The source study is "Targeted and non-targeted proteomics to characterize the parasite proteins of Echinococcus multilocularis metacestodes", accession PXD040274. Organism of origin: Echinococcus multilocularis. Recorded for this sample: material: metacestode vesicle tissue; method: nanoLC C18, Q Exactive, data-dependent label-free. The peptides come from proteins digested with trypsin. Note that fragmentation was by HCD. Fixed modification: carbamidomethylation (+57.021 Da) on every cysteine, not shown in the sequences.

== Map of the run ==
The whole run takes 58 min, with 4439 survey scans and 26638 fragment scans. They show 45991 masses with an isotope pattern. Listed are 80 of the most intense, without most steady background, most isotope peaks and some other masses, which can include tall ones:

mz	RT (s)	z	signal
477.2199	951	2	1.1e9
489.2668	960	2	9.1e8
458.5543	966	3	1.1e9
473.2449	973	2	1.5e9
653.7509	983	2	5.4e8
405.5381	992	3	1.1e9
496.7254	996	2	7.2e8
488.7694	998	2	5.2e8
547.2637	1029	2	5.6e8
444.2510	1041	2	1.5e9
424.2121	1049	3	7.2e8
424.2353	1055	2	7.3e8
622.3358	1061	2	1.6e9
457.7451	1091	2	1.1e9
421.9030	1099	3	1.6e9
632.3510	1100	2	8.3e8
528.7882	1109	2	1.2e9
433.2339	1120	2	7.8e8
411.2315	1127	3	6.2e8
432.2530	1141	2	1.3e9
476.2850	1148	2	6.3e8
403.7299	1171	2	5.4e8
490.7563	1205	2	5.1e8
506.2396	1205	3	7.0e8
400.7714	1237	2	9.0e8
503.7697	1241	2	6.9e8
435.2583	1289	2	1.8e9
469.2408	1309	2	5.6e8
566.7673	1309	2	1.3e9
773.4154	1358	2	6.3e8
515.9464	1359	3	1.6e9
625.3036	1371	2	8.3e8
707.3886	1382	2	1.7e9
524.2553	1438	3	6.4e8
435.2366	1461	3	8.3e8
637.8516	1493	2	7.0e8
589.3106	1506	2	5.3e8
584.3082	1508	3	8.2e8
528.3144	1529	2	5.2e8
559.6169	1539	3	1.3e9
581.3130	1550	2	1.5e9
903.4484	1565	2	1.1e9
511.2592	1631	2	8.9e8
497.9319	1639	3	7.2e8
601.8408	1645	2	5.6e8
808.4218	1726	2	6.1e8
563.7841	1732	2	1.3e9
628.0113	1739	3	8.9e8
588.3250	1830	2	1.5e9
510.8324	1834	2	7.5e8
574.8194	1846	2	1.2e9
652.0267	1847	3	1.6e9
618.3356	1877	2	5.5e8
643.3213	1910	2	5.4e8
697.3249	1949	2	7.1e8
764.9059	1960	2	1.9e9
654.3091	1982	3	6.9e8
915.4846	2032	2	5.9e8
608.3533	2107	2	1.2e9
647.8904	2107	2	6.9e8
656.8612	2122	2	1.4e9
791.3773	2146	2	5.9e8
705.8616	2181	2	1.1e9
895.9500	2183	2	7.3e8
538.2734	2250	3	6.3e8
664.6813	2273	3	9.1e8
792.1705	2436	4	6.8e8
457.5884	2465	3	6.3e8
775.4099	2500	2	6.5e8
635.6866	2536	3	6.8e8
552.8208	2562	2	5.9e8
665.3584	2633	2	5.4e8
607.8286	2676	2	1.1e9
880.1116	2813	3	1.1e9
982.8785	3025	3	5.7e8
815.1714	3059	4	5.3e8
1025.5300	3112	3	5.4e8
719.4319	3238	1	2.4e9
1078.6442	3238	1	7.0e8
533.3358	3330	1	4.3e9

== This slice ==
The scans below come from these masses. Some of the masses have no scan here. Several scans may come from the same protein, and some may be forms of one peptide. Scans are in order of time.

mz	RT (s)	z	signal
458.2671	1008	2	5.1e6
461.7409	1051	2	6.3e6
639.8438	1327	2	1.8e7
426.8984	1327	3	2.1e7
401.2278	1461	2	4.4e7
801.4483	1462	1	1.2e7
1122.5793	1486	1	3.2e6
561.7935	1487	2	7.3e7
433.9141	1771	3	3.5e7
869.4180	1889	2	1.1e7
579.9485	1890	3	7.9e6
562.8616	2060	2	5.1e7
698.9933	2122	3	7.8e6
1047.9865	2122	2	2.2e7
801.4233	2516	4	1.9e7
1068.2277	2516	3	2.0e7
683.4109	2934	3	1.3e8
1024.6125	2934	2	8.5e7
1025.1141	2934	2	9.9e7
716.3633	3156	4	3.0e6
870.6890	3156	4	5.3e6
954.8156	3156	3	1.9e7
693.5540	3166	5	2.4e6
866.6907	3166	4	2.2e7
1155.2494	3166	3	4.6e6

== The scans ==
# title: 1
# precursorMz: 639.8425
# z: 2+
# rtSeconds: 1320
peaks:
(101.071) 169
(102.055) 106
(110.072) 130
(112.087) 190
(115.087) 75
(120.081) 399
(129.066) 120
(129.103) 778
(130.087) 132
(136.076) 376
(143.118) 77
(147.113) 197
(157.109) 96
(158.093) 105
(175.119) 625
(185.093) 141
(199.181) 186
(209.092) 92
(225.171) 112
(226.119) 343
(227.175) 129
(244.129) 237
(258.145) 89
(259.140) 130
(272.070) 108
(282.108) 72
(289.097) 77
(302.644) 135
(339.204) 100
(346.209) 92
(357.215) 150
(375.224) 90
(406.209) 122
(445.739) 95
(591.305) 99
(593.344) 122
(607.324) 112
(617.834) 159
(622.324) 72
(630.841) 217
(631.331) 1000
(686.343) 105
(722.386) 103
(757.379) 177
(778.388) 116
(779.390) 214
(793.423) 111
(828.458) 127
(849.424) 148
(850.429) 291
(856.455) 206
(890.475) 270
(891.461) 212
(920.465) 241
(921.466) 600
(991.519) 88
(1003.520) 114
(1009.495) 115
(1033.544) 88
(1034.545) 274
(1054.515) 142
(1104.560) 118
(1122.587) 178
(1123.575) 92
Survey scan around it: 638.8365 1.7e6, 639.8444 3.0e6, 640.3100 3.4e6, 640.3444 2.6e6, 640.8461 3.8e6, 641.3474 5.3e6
Best hit: RLGTEEAVFTR
Certainty: 0.99
Could also be: -
Marked peaks: [(102.055, "immonium E"), (112.087, "immonium R-NH3"), (120.081, "immonium F"), (157.109, "y1-H2O"), (158.093, "y1-NH3"), (175.119, "y1"), (259.140, "y2-NH3"), (406.209, "y3-NH3"), (593.344, "y5"), (630.841, "precursor-H2O^2"), (631.331, "precursor-NH3^2"), (686.343, "b6"), (722.386, "y6"), (757.379, "b7"), (828.458, "a8"), (856.455, "b8"), (1003.520, "b9"), (1009.495, "y9"), (1104.560, "b10"), (1122.587, "y10")]
Likely co-fragmented peptide: DKIAASSMANLR (2+, m/z 638.84): b2 244.129, b3 357.215, y7 778.388, y8 849.424, y9 920.465, y10 1033.544

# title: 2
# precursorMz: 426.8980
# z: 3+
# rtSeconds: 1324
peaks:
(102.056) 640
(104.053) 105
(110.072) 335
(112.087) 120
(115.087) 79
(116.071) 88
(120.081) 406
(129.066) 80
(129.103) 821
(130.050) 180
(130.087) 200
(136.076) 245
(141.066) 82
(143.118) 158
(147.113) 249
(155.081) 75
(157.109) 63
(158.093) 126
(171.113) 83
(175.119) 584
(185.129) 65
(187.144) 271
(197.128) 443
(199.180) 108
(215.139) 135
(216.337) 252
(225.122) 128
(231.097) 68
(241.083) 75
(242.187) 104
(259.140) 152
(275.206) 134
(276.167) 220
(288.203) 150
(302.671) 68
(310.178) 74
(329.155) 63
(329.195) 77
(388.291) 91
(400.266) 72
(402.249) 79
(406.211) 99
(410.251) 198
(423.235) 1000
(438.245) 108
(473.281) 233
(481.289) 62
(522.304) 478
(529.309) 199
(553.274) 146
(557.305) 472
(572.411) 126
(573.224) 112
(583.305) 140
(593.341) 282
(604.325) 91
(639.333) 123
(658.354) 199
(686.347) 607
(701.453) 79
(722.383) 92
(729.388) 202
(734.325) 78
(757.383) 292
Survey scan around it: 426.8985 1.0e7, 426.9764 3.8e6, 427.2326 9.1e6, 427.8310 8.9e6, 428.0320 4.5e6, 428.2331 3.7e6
The same neutral mass as scan 1, in a different charge state and at about the same time. The peaks in common include scan 1's b6, b7, y1, y5 and y6.
Best hit: RLGTEEAVFTR
Certainty: 0.99
Could also be: -
Marked peaks: [(102.056, "immonium E"), (112.087, "immonium R-NH3"), (120.081, "immonium F"), (157.109, "y1-H2O"), (158.093, "y1-NH3"), (175.119, "y1"), (259.140, "y2-NH3"), (276.167, "y2"), (406.211, "y3-NH3"), (410.251, "b4-H2O"), (423.235, "y3"), (522.304, "y4"), (529.309, "a5"), (557.305, "b5"), (593.341, "y5"), (658.354, "a6"), (686.347, "b6"), (722.383, "y6"), (729.388, "a7"), (757.383, "b7")]

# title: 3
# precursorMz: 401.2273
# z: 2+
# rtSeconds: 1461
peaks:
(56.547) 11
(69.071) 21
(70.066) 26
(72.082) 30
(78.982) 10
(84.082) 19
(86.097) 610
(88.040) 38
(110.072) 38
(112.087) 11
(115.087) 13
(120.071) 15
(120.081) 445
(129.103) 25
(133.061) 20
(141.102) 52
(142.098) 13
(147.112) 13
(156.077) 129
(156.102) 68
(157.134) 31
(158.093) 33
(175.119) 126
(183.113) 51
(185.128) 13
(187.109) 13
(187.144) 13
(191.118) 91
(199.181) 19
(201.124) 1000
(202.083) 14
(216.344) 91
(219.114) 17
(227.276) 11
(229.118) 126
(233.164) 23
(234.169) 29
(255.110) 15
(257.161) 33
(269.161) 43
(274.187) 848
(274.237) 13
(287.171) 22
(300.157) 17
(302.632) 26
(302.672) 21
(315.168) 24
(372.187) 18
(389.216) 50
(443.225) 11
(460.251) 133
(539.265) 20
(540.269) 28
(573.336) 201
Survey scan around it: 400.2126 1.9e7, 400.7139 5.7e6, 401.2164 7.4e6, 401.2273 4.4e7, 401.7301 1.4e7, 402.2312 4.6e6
Best hit: DIIADVR
Certainty: 0.99
Could also be: -
Marked peaks: [(72.082, "immonium V"), (86.097, "immonium L/I"), (88.040, "a1"), (112.087, "immonium R-NH3"), (157.134, "internal IA-CO"), (158.093, "y1-NH3"), (175.119, "y1"), (185.128, "internal IA"), (201.124, "a2"), (229.118, "b2"), (257.161, "y2-NH3"), (274.187, "y2"), (287.171, "y5^2"), (300.157, "internal IAD"), (372.187, "y3-NH3"), (389.216, "y3"), (443.225, "y4-NH3"), (460.251, "y4"), (573.336, "y5")]

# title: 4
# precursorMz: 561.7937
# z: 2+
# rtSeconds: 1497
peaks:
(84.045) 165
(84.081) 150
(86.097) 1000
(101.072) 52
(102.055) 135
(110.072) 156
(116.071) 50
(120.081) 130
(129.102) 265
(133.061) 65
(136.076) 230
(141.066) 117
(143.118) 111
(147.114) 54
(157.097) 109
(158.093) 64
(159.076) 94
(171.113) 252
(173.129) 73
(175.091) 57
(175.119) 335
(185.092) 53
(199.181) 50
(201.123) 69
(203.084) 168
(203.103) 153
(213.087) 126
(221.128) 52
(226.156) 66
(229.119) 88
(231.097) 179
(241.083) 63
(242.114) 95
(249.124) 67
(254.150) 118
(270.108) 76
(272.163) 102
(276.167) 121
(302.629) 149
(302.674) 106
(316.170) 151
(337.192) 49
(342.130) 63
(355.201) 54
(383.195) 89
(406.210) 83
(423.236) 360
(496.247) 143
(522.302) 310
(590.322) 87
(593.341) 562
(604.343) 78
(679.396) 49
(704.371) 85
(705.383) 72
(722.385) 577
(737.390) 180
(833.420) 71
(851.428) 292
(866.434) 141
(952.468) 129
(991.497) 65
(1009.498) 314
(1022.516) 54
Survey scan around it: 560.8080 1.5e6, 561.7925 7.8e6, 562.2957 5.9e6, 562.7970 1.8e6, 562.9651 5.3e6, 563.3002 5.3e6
Compared with scan 1, the neutral mass is about 156.10 Da lighter. The peaks in common include that scan's y1, y5, y6 and y9.
Best hit: LGTEEAVFTR
Certainty: 0.99
Could also be: -
Marked peaks: [(84.045, "immonium E-H2O"), (86.097, "immonium L/I"), (102.055, "immonium E"), (120.081, "immonium F"), (141.066, "internal GT-H2O"), (143.118, "a2"), (158.093, "y1-NH3"), (159.076, "internal GT"), (171.113, "b2"), (175.119, "y1"), (203.103, "internal TE-CO"), (213.087, "internal TE-H2O"), (221.128, "internal FT-CO"), (231.097, "internal TE"), (249.124, "internal FT"), (254.150, "b3-H2O"), (272.163, "b3"), (276.167, "y2"), (383.195, "b4-H2O"), (406.210, "y3-NH3"), (423.236, "y3"), (496.247, "y9-H2O^2"), (522.302, "y4"), (593.341, "y5"), (704.371, "y6-H2O"), (722.385, "y6"), (833.420, "y7-H2O"), (851.428, "y7"), (952.468, "y8"), (991.497, "y9-H2O"), (1009.498, "y9")]

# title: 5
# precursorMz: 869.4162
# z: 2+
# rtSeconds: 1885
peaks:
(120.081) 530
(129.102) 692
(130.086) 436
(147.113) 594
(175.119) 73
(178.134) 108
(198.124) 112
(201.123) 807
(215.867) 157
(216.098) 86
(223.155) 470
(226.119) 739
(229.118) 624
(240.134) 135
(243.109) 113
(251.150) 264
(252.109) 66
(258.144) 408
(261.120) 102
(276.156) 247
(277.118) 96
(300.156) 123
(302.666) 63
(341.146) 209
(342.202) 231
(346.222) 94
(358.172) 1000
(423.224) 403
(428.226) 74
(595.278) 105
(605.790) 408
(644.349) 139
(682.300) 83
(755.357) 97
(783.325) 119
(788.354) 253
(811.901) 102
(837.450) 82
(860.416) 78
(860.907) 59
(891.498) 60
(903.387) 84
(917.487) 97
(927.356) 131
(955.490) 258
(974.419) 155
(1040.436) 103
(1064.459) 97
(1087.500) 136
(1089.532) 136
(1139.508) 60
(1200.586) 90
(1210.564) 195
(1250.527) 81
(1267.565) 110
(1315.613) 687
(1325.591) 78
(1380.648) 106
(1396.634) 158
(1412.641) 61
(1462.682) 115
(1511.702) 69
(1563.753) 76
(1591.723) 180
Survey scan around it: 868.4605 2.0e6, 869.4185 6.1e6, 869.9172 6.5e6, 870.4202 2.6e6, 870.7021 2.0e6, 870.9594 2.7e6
Against scan 3, the neutral mass is about 936.38 Da heavier. The peaks in common include scan 3's b2. Shifted by that mass, divided by the ion's charge: scan 3's y2 to 1210.564 (y11 here), y3 to 1325.591 (y12 here), y4 to 1396.634 (y13 here), y5^2 to 755.357 (y14^2 here).
Best hit: DIIADVRGDTSGDFEK
Certainty: 0.99
Could also be: -
Marked peaks: [(120.081, "immonium F"), (129.102, "y1-H2O"), (130.086, "y1-NH3"), (147.113, "y1"), (201.123, "a2"), (229.118, "b2"), (258.144, "y2-H2O"), (276.156, "y2"), (277.118, "internal FE"), (300.156, "internal IAD"), (342.202, "b3"), (423.224, "y3"), (428.226, "internal DVRG"), (595.278, "y5"), (605.790, "y11^2"), (682.300, "y6"), (755.357, "y14^2"), (811.901, "y15^2"), (860.416, "precursor-H2O^2"), (860.907, "precursor-NH3^2"), (955.490, "b9"), (1200.586, "b12"), (1210.564, "y11"), (1315.613, "b13"), (1325.591, "y12"), (1396.634, "y13"), (1462.682, "b14"), (1591.723, "b15")]

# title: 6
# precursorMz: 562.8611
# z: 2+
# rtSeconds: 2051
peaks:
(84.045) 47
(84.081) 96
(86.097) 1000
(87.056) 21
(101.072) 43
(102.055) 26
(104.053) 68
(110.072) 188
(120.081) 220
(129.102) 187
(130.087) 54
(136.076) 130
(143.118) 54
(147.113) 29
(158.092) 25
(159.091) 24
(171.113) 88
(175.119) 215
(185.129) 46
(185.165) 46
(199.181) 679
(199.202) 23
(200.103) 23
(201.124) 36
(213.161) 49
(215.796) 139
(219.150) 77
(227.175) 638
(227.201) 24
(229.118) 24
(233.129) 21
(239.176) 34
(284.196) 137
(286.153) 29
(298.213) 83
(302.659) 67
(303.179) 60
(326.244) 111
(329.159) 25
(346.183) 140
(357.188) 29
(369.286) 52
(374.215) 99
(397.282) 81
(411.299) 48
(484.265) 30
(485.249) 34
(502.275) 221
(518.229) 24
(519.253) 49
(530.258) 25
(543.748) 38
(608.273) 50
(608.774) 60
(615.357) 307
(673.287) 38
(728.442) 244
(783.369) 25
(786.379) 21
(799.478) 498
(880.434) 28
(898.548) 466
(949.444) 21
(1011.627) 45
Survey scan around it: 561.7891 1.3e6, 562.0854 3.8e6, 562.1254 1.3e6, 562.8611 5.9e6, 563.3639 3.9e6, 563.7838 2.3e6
Best hit: ILVALLQAQR
Certainty: 0.99
Could also be: -
Marked peaks: [(84.045, "immonium Q-NH3"), (86.097, "immonium L/I"), (101.072, "immonium Q"), (143.118, "internal VA-CO"), (158.092, "y1-NH3"), (171.113, "internal VA"), (175.119, "y1"), (185.129, "internal AL"), (185.165, "internal LV-CO"), (199.181, "a2"), (200.103, "internal QA"), (213.161, "internal LV"), (227.175, "b2"), (284.196, "internal LVA"), (286.153, "y2-NH3"), (298.213, "internal ALL"), (303.179, "y2"), (326.244, "b3"), (357.188, "y3-NH3"), (369.286, "a4"), (374.215, "y3"), (397.282, "b4"), (484.265, "y4-H2O"), (485.249, "y4-NH3"), (502.275, "y4"), (615.357, "y5"), (728.442, "y6"), (799.478, "y7"), (898.548, "y8"), (1011.627, "y9")]
Likely co-fragmented peptide: TREGNDLYHEMITTGVIDLKGNNSK (5+, m/z 561.88): y1 147.113, y5 519.253, b6 673.287, b7 786.379, b8 949.444

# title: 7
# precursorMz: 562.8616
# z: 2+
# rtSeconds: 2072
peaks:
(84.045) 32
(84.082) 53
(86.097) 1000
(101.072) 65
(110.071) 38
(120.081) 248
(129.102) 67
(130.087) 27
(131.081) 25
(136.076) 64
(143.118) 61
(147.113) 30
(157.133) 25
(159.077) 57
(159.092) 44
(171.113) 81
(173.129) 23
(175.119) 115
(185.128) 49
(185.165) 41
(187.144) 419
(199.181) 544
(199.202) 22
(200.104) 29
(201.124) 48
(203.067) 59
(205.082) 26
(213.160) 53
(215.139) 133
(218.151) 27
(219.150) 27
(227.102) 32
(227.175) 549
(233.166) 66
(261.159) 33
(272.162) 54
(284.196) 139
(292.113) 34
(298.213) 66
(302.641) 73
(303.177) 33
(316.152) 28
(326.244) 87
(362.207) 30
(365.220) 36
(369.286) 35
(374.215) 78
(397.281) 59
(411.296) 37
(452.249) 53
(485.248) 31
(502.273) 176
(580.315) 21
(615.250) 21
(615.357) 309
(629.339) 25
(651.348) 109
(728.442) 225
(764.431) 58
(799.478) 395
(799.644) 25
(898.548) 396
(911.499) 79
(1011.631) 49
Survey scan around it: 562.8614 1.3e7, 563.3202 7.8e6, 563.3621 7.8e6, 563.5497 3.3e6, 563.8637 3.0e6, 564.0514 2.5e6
The same precursor as scan 6 and at about the same time. The peaks in common include scan 6's y2, y3, y4, y5, y6, y7, y8 and y9.
Best hit: ILVALLQAQR
Certainty: 0.99
Could also be: -
Marked peaks: [(84.045, "immonium Q-NH3"), (86.097, "immonium L/I"), (101.072, "immonium Q"), (143.118, "internal VA-CO"), (157.133, "internal AL-CO"), (171.113, "internal VA"), (175.119, "y1"), (185.128, "internal AL"), (185.165, "internal LV-CO"), (199.181, "a2"), (200.104, "internal QA"), (213.160, "internal LV"), (227.175, "b2"), (284.196, "internal LVA"), (298.213, "internal ALL"), (303.177, "y2"), (326.244, "b3"), (369.286, "a4"), (374.215, "y3"), (397.281, "b4"), (485.248, "y4-NH3"), (502.273, "y4"), (615.357, "y5"), (728.442, "y6"), (799.478, "y7"), (898.548, "y8"), (1011.631, "y9")]

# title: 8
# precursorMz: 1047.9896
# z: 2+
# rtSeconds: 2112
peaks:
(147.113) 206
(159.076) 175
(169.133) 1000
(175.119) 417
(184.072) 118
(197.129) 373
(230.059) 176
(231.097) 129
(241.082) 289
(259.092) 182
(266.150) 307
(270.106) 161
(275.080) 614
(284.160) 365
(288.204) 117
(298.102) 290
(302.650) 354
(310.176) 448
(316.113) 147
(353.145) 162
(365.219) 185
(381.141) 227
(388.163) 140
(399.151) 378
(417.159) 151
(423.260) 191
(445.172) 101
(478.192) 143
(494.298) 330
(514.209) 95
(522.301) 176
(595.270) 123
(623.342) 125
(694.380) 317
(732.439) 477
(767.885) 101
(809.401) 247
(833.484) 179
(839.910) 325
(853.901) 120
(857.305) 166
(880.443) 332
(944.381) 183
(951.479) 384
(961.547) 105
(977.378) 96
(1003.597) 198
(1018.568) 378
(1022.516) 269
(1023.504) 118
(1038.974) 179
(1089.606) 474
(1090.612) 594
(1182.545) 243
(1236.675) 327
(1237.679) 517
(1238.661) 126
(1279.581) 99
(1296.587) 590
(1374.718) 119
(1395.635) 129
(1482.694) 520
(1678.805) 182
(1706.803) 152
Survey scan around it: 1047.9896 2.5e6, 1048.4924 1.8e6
Best hit: EEGTPVSVNCAAADAEALYK
Certainty: 0.99
Could also be: -
Marked peaks: [(147.113, "y1"), (159.076, "internal GT"), (169.133, "internal PV-CO"), (197.129, "internal PV"), (231.097, "a2"), (241.082, "b2-H2O"), (259.092, "b2"), (266.150, "internal PVS-H2O"), (284.160, "internal PVS"), (298.102, "b3-H2O"), (310.176, "y2"), (316.113, "b3"), (399.151, "b4-H2O"), (417.159, "b4"), (423.260, "y3"), (494.298, "y4"), (514.209, "b5"), (595.270, "b6-H2O"), (623.342, "y5"), (694.380, "y6"), (809.401, "y7"), (839.910, "y16^2"), (880.443, "y8"), (951.479, "y9"), (1022.516, "y10"), (1038.974, "precursor-H2O^2"), (1182.545, "y11"), (1296.587, "y12"), (1482.694, "y14"), (1678.805, "y16")]
Likely co-fragmented peptide: CNIGDCHFAGQTPISFIR (2+, m/z 1046.99): y1 175.119, b2 275.080, y2 288.204, b3 388.163, y4 522.301, y6 732.439, y7 833.484, b7 857.305, y8 961.547, y9 1018.568, y10 1089.606, y11 1236.675

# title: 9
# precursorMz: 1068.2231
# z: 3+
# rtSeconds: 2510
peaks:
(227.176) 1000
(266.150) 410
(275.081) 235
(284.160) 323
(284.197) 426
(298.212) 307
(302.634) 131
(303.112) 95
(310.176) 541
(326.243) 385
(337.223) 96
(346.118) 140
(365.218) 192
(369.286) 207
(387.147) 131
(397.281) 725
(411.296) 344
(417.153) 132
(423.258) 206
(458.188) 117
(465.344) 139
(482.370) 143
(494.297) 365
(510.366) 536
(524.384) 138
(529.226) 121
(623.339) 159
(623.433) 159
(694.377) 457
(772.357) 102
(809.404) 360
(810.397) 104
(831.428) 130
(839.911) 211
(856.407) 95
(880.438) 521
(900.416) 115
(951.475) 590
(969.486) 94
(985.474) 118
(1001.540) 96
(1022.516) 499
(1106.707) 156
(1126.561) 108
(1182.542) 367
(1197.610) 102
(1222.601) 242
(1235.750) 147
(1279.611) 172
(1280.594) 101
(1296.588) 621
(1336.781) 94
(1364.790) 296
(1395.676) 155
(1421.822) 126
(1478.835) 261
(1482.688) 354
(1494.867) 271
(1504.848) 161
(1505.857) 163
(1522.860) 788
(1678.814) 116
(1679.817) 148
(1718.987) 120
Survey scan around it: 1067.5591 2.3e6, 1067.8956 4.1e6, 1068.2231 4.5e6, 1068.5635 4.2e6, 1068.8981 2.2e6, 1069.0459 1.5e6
Best hit: ILVALLQAQREEGTPVSVNCAAADAEALYK isolated at M+2
Certainty: 0.99
Could also be: -
Marked peaks: [(227.176, "b2"), (266.150, "internal PVS-H2O"), (275.081, "internal NC"), (284.160, "internal PVS"), (284.197, "internal LVA"), (298.212, "internal ALL"), (303.112, "internal CAA"), (310.176, "y2"), (326.243, "b3"), (346.118, "internal NCA"), (369.286, "a4"), (397.281, "b4"), (417.153, "internal NCAA"), (423.258, "y3"), (482.370, "a5"), (494.297, "y4"), (510.366, "b5"), (623.339, "y5"), (694.377, "y6"), (809.404, "y7"), (839.911, "y16^2"), (880.438, "y8"), (951.475, "y9"), (1022.516, "y10"), (1106.707, "b10"), (1182.542, "y11"), (1235.750, "b11"), (1296.588, "y12"), (1364.790, "b12"), (1421.822, "b13"), (1482.688, "y14"), (1494.867, "a14"), (1504.848, "b14-H2O"), (1505.857, "b14-H2O M+1"), (1522.860, "b14"), (1678.814, "y16"), (1679.817, "y16 M+1"), (1718.987, "b16")]

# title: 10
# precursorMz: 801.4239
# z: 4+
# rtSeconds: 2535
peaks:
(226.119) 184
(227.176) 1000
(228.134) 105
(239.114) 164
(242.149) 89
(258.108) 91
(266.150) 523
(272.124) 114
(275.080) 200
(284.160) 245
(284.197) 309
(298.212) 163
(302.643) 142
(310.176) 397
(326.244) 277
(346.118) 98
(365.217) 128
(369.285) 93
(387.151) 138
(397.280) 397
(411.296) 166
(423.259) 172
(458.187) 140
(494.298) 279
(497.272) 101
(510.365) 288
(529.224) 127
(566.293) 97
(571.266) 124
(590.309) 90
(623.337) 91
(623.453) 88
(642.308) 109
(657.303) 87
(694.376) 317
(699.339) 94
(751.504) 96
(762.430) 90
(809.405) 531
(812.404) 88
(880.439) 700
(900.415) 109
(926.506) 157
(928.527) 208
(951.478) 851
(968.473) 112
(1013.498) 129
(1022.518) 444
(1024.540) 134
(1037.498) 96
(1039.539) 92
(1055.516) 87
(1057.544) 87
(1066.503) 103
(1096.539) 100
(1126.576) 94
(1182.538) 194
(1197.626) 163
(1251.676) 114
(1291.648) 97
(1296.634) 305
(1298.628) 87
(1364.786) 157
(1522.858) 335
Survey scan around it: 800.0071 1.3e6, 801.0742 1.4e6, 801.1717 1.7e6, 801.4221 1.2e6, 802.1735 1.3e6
Best hit: ILVALLQAQREEGTPVSVNCAAADAEALYK isolated at M+2
Certainty: 0.98
Could also be: -
Marked peaks: [(227.176, "b2"), (242.149, "internal LQ"), (258.108, "internal AAD"), (266.150, "internal PVS-H2O"), (272.124, "internal AEA"), (275.080, "internal NC"), (284.160, "internal PVS"), (284.197, "internal LVA"), (298.212, "internal ALL"), (310.176, "y2"), (326.244, "b3"), (346.118, "internal NCA"), (369.285, "a4"), (387.151, "internal ADAE"), (397.280, "b4"), (423.259, "y3"), (494.298, "y4"), (497.272, "internal PVSVN"), (510.365, "b5"), (623.337, "y5"), (623.453, "b6"), (657.303, "internal PVSVNC"), (694.376, "y6"), (751.504, "b7"), (809.405, "y7"), (880.439, "y8"), (951.478, "y9"), (1022.518, "y10"), (1182.538, "y11"), (1364.786, "b12"), (1522.858, "b14")]

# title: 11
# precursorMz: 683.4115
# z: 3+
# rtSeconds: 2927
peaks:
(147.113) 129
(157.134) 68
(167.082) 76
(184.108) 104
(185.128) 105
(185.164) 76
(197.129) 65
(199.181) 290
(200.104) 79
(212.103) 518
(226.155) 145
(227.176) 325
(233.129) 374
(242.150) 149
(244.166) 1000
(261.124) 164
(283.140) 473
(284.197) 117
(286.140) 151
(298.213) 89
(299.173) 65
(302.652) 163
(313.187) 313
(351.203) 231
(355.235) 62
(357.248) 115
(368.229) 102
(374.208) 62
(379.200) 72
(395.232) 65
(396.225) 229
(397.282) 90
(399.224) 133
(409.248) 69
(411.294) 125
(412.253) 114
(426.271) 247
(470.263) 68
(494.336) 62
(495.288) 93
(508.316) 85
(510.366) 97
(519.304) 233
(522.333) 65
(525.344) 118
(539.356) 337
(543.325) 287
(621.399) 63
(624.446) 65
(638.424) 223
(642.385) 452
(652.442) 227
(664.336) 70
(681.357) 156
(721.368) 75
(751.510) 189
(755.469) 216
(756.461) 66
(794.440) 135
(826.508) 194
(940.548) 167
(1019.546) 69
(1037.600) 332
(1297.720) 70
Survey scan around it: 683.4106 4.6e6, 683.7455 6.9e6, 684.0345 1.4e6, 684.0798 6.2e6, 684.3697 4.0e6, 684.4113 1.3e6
Best hit: LLIQALVPYPNAIVGEIPK
Certainty: 0.99
Could also be: -
Marked peaks: [(147.113, "y1"), (157.134, "internal AL-CO"), (184.108, "internal PN-CO"), (185.128, "internal AL"), (197.129, "internal VP"), (199.181, "a2"), (200.104, "internal QA"), (212.103, "internal PN"), (226.155, "y2-H2O"), (227.176, "b2"), (233.129, "internal PY-CO"), (242.150, "internal IQ"), (244.166, "y2"), (261.124, "internal PY"), (283.140, "internal PNA"), (284.197, "internal ALV"), (286.140, "internal VGE"), (299.173, "internal NAI"), (313.187, "internal IQA"), (355.235, "internal LIQ"), (357.248, "y3"), (396.225, "internal PNAI"), (399.224, "internal IVGE"), (426.271, "internal LIQA"), (519.304, "y10^2"), (522.333, "b5-NH3"), (539.356, "b5"), (624.446, "a6"), (642.385, "y6"), (652.442, "b6"), (751.510, "b7"), (755.469, "y7"), (826.508, "y8"), (940.548, "y9"), (1037.600, "y10"), (1297.720, "y12")]

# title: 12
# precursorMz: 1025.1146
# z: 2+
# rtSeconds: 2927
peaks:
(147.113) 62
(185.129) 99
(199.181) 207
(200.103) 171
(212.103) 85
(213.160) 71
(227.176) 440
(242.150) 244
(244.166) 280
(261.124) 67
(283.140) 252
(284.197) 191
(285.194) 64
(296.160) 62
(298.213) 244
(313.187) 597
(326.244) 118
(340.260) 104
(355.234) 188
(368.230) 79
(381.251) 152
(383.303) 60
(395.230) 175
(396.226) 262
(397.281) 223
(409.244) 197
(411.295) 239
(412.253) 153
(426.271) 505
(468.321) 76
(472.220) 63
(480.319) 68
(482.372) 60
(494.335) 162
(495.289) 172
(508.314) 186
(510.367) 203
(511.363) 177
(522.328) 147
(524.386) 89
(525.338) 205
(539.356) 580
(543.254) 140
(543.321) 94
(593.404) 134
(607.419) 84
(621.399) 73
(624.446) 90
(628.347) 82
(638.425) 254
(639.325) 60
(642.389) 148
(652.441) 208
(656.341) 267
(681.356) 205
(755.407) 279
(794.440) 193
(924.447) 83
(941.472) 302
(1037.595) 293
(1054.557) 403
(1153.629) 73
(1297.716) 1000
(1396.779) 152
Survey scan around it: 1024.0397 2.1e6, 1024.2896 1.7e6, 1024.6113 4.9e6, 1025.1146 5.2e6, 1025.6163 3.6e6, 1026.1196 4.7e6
Best hit: LLIQALVPYPNAIVGEIPK isolated at M+1
Certainty: 0.99
Could also be: -
Marked peaks: [(147.113, "y1"), (199.181, "a2"), (227.176, "b2"), (244.166, "y2"), (283.140, "internal PNA"), (284.197, "internal ALV"), (313.187, "internal IQA"), (340.260, "b3"), (355.234, "internal LIQ"), (381.251, "internal ALVP"), (396.226, "internal PNAI"), (412.253, "internal QALV"), (426.271, "internal LIQA"), (468.321, "b4"), (472.220, "internal PYPN"), (511.363, "a5"), (522.328, "b5-NH3"), (539.356, "b5"), (543.254, "internal PYPNA"), (624.446, "a6"), (642.389, "y6"), (652.441, "b6"), (656.341, "internal PYPNAI"), (1037.595, "y10"), (1297.716, "y12"), (1396.779, "y13")]

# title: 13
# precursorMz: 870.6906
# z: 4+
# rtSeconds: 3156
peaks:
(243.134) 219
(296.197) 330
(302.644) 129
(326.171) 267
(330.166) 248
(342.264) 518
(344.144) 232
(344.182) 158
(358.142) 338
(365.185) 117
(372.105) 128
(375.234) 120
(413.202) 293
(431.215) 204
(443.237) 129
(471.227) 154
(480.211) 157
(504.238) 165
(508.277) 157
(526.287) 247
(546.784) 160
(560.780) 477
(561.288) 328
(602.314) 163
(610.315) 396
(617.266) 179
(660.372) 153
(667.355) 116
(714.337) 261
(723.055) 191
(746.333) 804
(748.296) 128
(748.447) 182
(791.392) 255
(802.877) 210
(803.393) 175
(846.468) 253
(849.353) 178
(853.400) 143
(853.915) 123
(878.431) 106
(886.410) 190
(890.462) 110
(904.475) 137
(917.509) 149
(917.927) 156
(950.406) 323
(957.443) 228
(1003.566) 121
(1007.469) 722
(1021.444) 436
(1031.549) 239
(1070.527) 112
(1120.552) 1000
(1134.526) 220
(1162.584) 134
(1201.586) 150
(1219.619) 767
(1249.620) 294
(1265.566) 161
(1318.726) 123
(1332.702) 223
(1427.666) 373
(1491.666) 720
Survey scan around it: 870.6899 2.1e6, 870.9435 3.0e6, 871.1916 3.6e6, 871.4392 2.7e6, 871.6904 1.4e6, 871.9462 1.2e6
Best hit: SELSGKFEELVLLSLETLPEMLATTMHDAM[Oxidation]K
Certainty: 0.99
Could also be: -
Marked peaks: [(243.134, "internal EL"), (326.171, "internal LET-H2O"), (330.166, "b3"), (344.182, "internal LET"), (358.142, "internal PEM"), (365.185, "y3"), (431.215, "internal SLET"), (471.227, "internal LPEM"), (480.211, "y4"), (504.238, "b9^2"), (560.780, "b10^2"), (602.314, "b6"), (610.315, "b11^2"), (617.266, "y5"), (714.337, "y13-CH4SO^2"), (746.333, "y13^2"), (802.877, "y14^2"), (849.353, "y7"), (853.400, "y15^2"), (878.431, "b8"), (886.410, "y8-CH4SO"), (917.927, "y16^2"), (950.406, "y8"), (957.443, "y9-CH4SO"), (1007.469, "b9"), (1021.444, "y9"), (1070.527, "y10-CH4SO"), (1120.552, "b10"), (1134.526, "y10"), (1219.619, "b11"), (1265.566, "y11"), (1332.702, "b12"), (1427.666, "y13-CH4SO"), (1491.666, "y13")]
Likely co-fragmented peptide: DDLFSMNASVVADLSR (2+, m/z 870.42): b3 344.144, y3 375.234, y6 660.372, y8 846.468, y9 917.509, y10 1031.549, y11 1162.584, y12 1249.620

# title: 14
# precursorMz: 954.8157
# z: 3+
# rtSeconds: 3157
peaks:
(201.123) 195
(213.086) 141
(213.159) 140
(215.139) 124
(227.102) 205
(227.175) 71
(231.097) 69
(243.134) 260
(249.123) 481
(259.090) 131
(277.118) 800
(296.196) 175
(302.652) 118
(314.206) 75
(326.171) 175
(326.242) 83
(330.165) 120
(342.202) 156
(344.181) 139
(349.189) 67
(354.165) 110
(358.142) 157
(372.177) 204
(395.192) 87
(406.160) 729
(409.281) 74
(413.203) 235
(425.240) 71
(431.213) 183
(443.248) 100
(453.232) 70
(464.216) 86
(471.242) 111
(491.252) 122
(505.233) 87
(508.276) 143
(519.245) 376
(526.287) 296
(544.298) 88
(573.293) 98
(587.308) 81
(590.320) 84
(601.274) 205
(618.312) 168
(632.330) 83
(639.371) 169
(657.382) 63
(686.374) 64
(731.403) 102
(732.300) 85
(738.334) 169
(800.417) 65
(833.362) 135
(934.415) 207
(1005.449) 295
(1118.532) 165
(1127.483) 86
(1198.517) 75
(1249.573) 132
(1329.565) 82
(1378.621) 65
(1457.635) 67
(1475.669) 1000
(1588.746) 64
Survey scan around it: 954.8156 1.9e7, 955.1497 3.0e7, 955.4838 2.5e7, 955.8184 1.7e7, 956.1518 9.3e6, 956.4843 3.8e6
Best hit: FEELVLLSLETLPEMLATTMHDAMK
Certainty: 0.99
Could also be: -
Marked peaks: [(201.123, "internal LS"), (213.086, "internal ET-H2O"), (213.159, "internal LV"), (215.139, "internal TL"), (227.102, "internal PE"), (227.175, "internal LL"), (231.097, "internal ET"), (243.134, "internal EL"), (249.123, "a2"), (259.090, "internal EE"), (277.118, "b2"), (296.196, "internal LLS-H2O"), (314.206, "internal LLS"), (326.171, "internal LET-H2O"), (326.242, "internal LVL"), (330.165, "internal SLE"), (342.202, "internal ELV"), (344.181, "internal LET"), (349.189, "y3"), (354.165, "internal EEL-H2O"), (358.142, "internal PEM"), (372.177, "internal EEL"), (406.160, "b3"), (431.213, "internal SLET"), (443.248, "internal LSLE"), (464.216, "y4"), (471.242, "internal EELV"), (491.252, "a4"), (519.245, "b4"), (590.320, "a5"), (601.274, "y5"), (618.312, "b5"), (731.403, "b6"), (738.334, "y13^2"), (833.362, "y7"), (934.415, "y8"), (1005.449, "y9"), (1118.532, "y10"), (1249.573, "y11"), (1378.621, "y12"), (1475.669, "y13"), (1588.746, "y14")]

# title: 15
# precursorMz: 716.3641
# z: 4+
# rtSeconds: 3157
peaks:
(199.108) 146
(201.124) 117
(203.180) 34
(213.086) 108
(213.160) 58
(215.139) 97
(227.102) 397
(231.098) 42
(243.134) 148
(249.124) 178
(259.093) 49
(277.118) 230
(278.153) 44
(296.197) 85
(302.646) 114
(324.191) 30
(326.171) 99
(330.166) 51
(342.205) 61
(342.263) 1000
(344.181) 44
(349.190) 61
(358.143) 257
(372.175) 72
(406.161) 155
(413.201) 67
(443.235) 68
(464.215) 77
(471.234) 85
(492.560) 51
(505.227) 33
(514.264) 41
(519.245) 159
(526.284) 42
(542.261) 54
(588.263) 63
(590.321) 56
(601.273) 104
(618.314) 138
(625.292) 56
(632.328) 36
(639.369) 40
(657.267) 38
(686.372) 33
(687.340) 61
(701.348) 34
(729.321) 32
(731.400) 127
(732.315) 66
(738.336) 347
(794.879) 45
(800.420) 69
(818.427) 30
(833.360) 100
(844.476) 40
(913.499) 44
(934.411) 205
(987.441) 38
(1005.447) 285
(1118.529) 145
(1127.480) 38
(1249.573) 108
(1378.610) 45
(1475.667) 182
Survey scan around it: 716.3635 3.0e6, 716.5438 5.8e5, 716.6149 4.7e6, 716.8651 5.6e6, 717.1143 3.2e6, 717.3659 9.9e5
Same neutral mass as scan 14, in a different charge state and at about the same time. Shared peaks include that scan's y7, y8, y9, y10, y11, y12, y13 and y13^2.
Best hit: FEELVLLSLETLPEMLATTMHDAMK
Certainty: 0.99
Could also be: -
Marked peaks: [(199.108, "internal PE-CO"), (201.124, "internal LS"), (213.086, "internal ET-H2O"), (213.160, "internal LV"), (215.139, "internal TL"), (227.102, "internal PE"), (231.098, "internal ET"), (243.134, "internal EL"), (249.124, "a2"), (259.093, "internal EE"), (277.118, "b2"), (278.153, "y2"), (326.171, "internal LET-H2O"), (330.166, "internal SLE"), (344.181, "internal LET"), (349.190, "y3"), (358.143, "internal PEM"), (372.175, "internal EEL"), (406.161, "b3"), (464.215, "y4"), (492.560, "y13^3"), (519.245, "b4"), (542.261, "internal PEMLA"), (590.321, "a5"), (601.273, "y5"), (618.314, "b5"), (625.292, "y11^2"), (731.400, "b6"), (732.315, "y6"), (738.336, "y13^2"), (794.879, "y14^2"), (833.360, "y7"), (844.476, "b7"), (913.499, "b8-H2O"), (934.411, "y8"), (987.441, "y9-H2O"), (1005.447, "y9"), (1118.529, "y10"), (1249.573, "y11"), (1378.610, "y12"), (1475.667, "y13")]

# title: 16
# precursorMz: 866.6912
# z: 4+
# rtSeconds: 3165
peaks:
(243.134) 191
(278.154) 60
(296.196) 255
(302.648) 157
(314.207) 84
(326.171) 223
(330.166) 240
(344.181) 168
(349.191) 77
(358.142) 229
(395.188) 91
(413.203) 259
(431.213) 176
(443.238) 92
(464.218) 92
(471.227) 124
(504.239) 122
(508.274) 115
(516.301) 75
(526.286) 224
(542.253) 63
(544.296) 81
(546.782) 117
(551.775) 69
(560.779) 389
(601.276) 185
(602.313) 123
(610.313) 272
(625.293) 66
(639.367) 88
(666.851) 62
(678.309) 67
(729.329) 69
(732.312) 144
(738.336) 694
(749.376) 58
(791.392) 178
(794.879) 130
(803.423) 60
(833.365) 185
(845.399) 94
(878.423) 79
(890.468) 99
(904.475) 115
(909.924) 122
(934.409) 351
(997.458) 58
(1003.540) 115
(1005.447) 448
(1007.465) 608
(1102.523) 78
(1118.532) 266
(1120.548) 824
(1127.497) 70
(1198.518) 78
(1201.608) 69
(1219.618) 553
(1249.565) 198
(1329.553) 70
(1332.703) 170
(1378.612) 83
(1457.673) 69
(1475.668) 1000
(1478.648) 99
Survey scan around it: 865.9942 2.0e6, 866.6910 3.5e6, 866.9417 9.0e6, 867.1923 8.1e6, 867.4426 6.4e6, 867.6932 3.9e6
Compared with scan 13, the neutral mass is about 16.00 Da lighter. The peaks in common include that scan's b8, b9, b9^2, b10, b10^2, b11, b11^2 and b12. Shifted by that mass: scan 13's y3 to 349.191, y4 to 464.218, y5 to 601.276, y7 to 833.365, y8 to 934.409.
Best hit: SELSGKFEELVLLSLETLPEMLATTMHDAMK
Certainty: 0.99
Could also be: -
Marked peaks: [(243.134, "internal EL"), (278.154, "y2"), (296.196, "internal LLS-H2O"), (314.207, "internal LLS"), (326.171, "internal LET-H2O"), (330.166, "b3"), (344.181, "internal LET"), (349.191, "y3"), (358.142, "internal PEM"), (431.213, "internal SLET"), (464.218, "y4"), (471.227, "internal LPEM"), (504.239, "b9^2"), (551.775, "b10-H2O^2"), (560.779, "b10^2"), (601.276, "y5"), (602.313, "b6"), (610.313, "b11^2"), (625.293, "y11^2"), (666.851, "b12^2"), (729.329, "y13-H2O^2"), (732.312, "y6"), (738.336, "y13^2"), (749.376, "b7"), (794.879, "y14^2"), (833.365, "y7"), (845.399, "y15^2"), (878.423, "b8"), (909.924, "y16^2"), (934.409, "y8"), (1005.447, "y9"), (1007.465, "b9"), (1118.532, "y10"), (1120.548, "b10"), (1201.608, "b11-H2O"), (1219.618, "b11"), (1249.565, "y11"), (1332.703, "b12"), (1378.612, "y12"), (1475.668, "y13")]

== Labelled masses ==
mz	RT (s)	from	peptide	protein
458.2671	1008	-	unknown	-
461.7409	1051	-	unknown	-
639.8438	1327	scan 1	RLGTEEAVFTR	Annexin (A0A068XXM5)
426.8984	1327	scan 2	RLGTEEAVFTR	Annexin (A0A068XXM5)
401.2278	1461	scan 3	DIIADVR	Annexin (A0A068XXM5)
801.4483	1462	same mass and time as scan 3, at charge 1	DIIADVR	Annexin (A0A068XXM5)
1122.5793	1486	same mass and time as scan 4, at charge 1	LGTEEAVFTR	Annexin (A0A068XXM5)
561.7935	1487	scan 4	LGTEEAVFTR	Annexin (A0A068XXM5)
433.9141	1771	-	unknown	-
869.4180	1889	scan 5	DIIADVRGDTSGDFEK	Annexin (A0A068XXM5)
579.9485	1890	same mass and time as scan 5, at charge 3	DIIADVRGDTSGDFEK	Annexin (A0A068XXM5)
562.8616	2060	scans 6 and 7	ILVALLQAQR	Annexin (A0A068XXM5)
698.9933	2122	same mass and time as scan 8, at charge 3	EEGTPVSVNCAAADAEALYK	Annexin (A0A068XXM5)
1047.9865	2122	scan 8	EEGTPVSVNCAAADAEALYK	Annexin (A0A068XXM5)
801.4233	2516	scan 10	ILVALLQAQREEGTPVSVNCAAADAEALYK isolated at M+2	Annexin (A0A068XXM5)
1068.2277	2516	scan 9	ILVALLQAQREEGTPVSVNCAAADAEALYK isolated at M+2	Annexin (A0A068XXM5)
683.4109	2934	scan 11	LLIQALVPYPNAIVGEIPK	Annexin (A0A068XXM5)
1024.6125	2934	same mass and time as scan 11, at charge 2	LLIQALVPYPNAIVGEIPK	Annexin (A0A068XXM5)
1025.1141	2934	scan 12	LLIQALVPYPNAIVGEIPK isolated at M+1	Annexin (A0A068XXM5)
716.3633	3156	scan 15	FEELVLLSLETLPEMLATTMHDAMK	Annexin (A0A068XXM5)
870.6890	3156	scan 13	SELSGKFEELVLLSLETLPEMLATTMHDAM[Oxidation]K	Annexin (A0A068XXM5)
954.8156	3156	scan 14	FEELVLLSLETLPEMLATTMHDAMK	Annexin (A0A068XXM5)
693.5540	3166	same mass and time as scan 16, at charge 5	SELSGKFEELVLLSLETLPEMLATTMHDAMK	Annexin (A0A068XXM5)
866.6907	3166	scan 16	SELSGKFEELVLLSLETLPEMLATTMHDAMK	Annexin (A0A068XXM5)
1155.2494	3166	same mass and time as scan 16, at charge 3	SELSGKFEELVLLSLETLPEMLATTMHDAMK	Annexin (A0A068XXM5)

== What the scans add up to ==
- Scans 1, 2, 3, 4, 5, 6, 7, 8, 9, 10, 11, 12, 13, 14, 15 and 16: 10 peptides of Annexin (EmuJ_000330300, A0A068XXM5). These scans cover residues 228-258, 266-284, 293-338 and 343-353 of its 475 residues.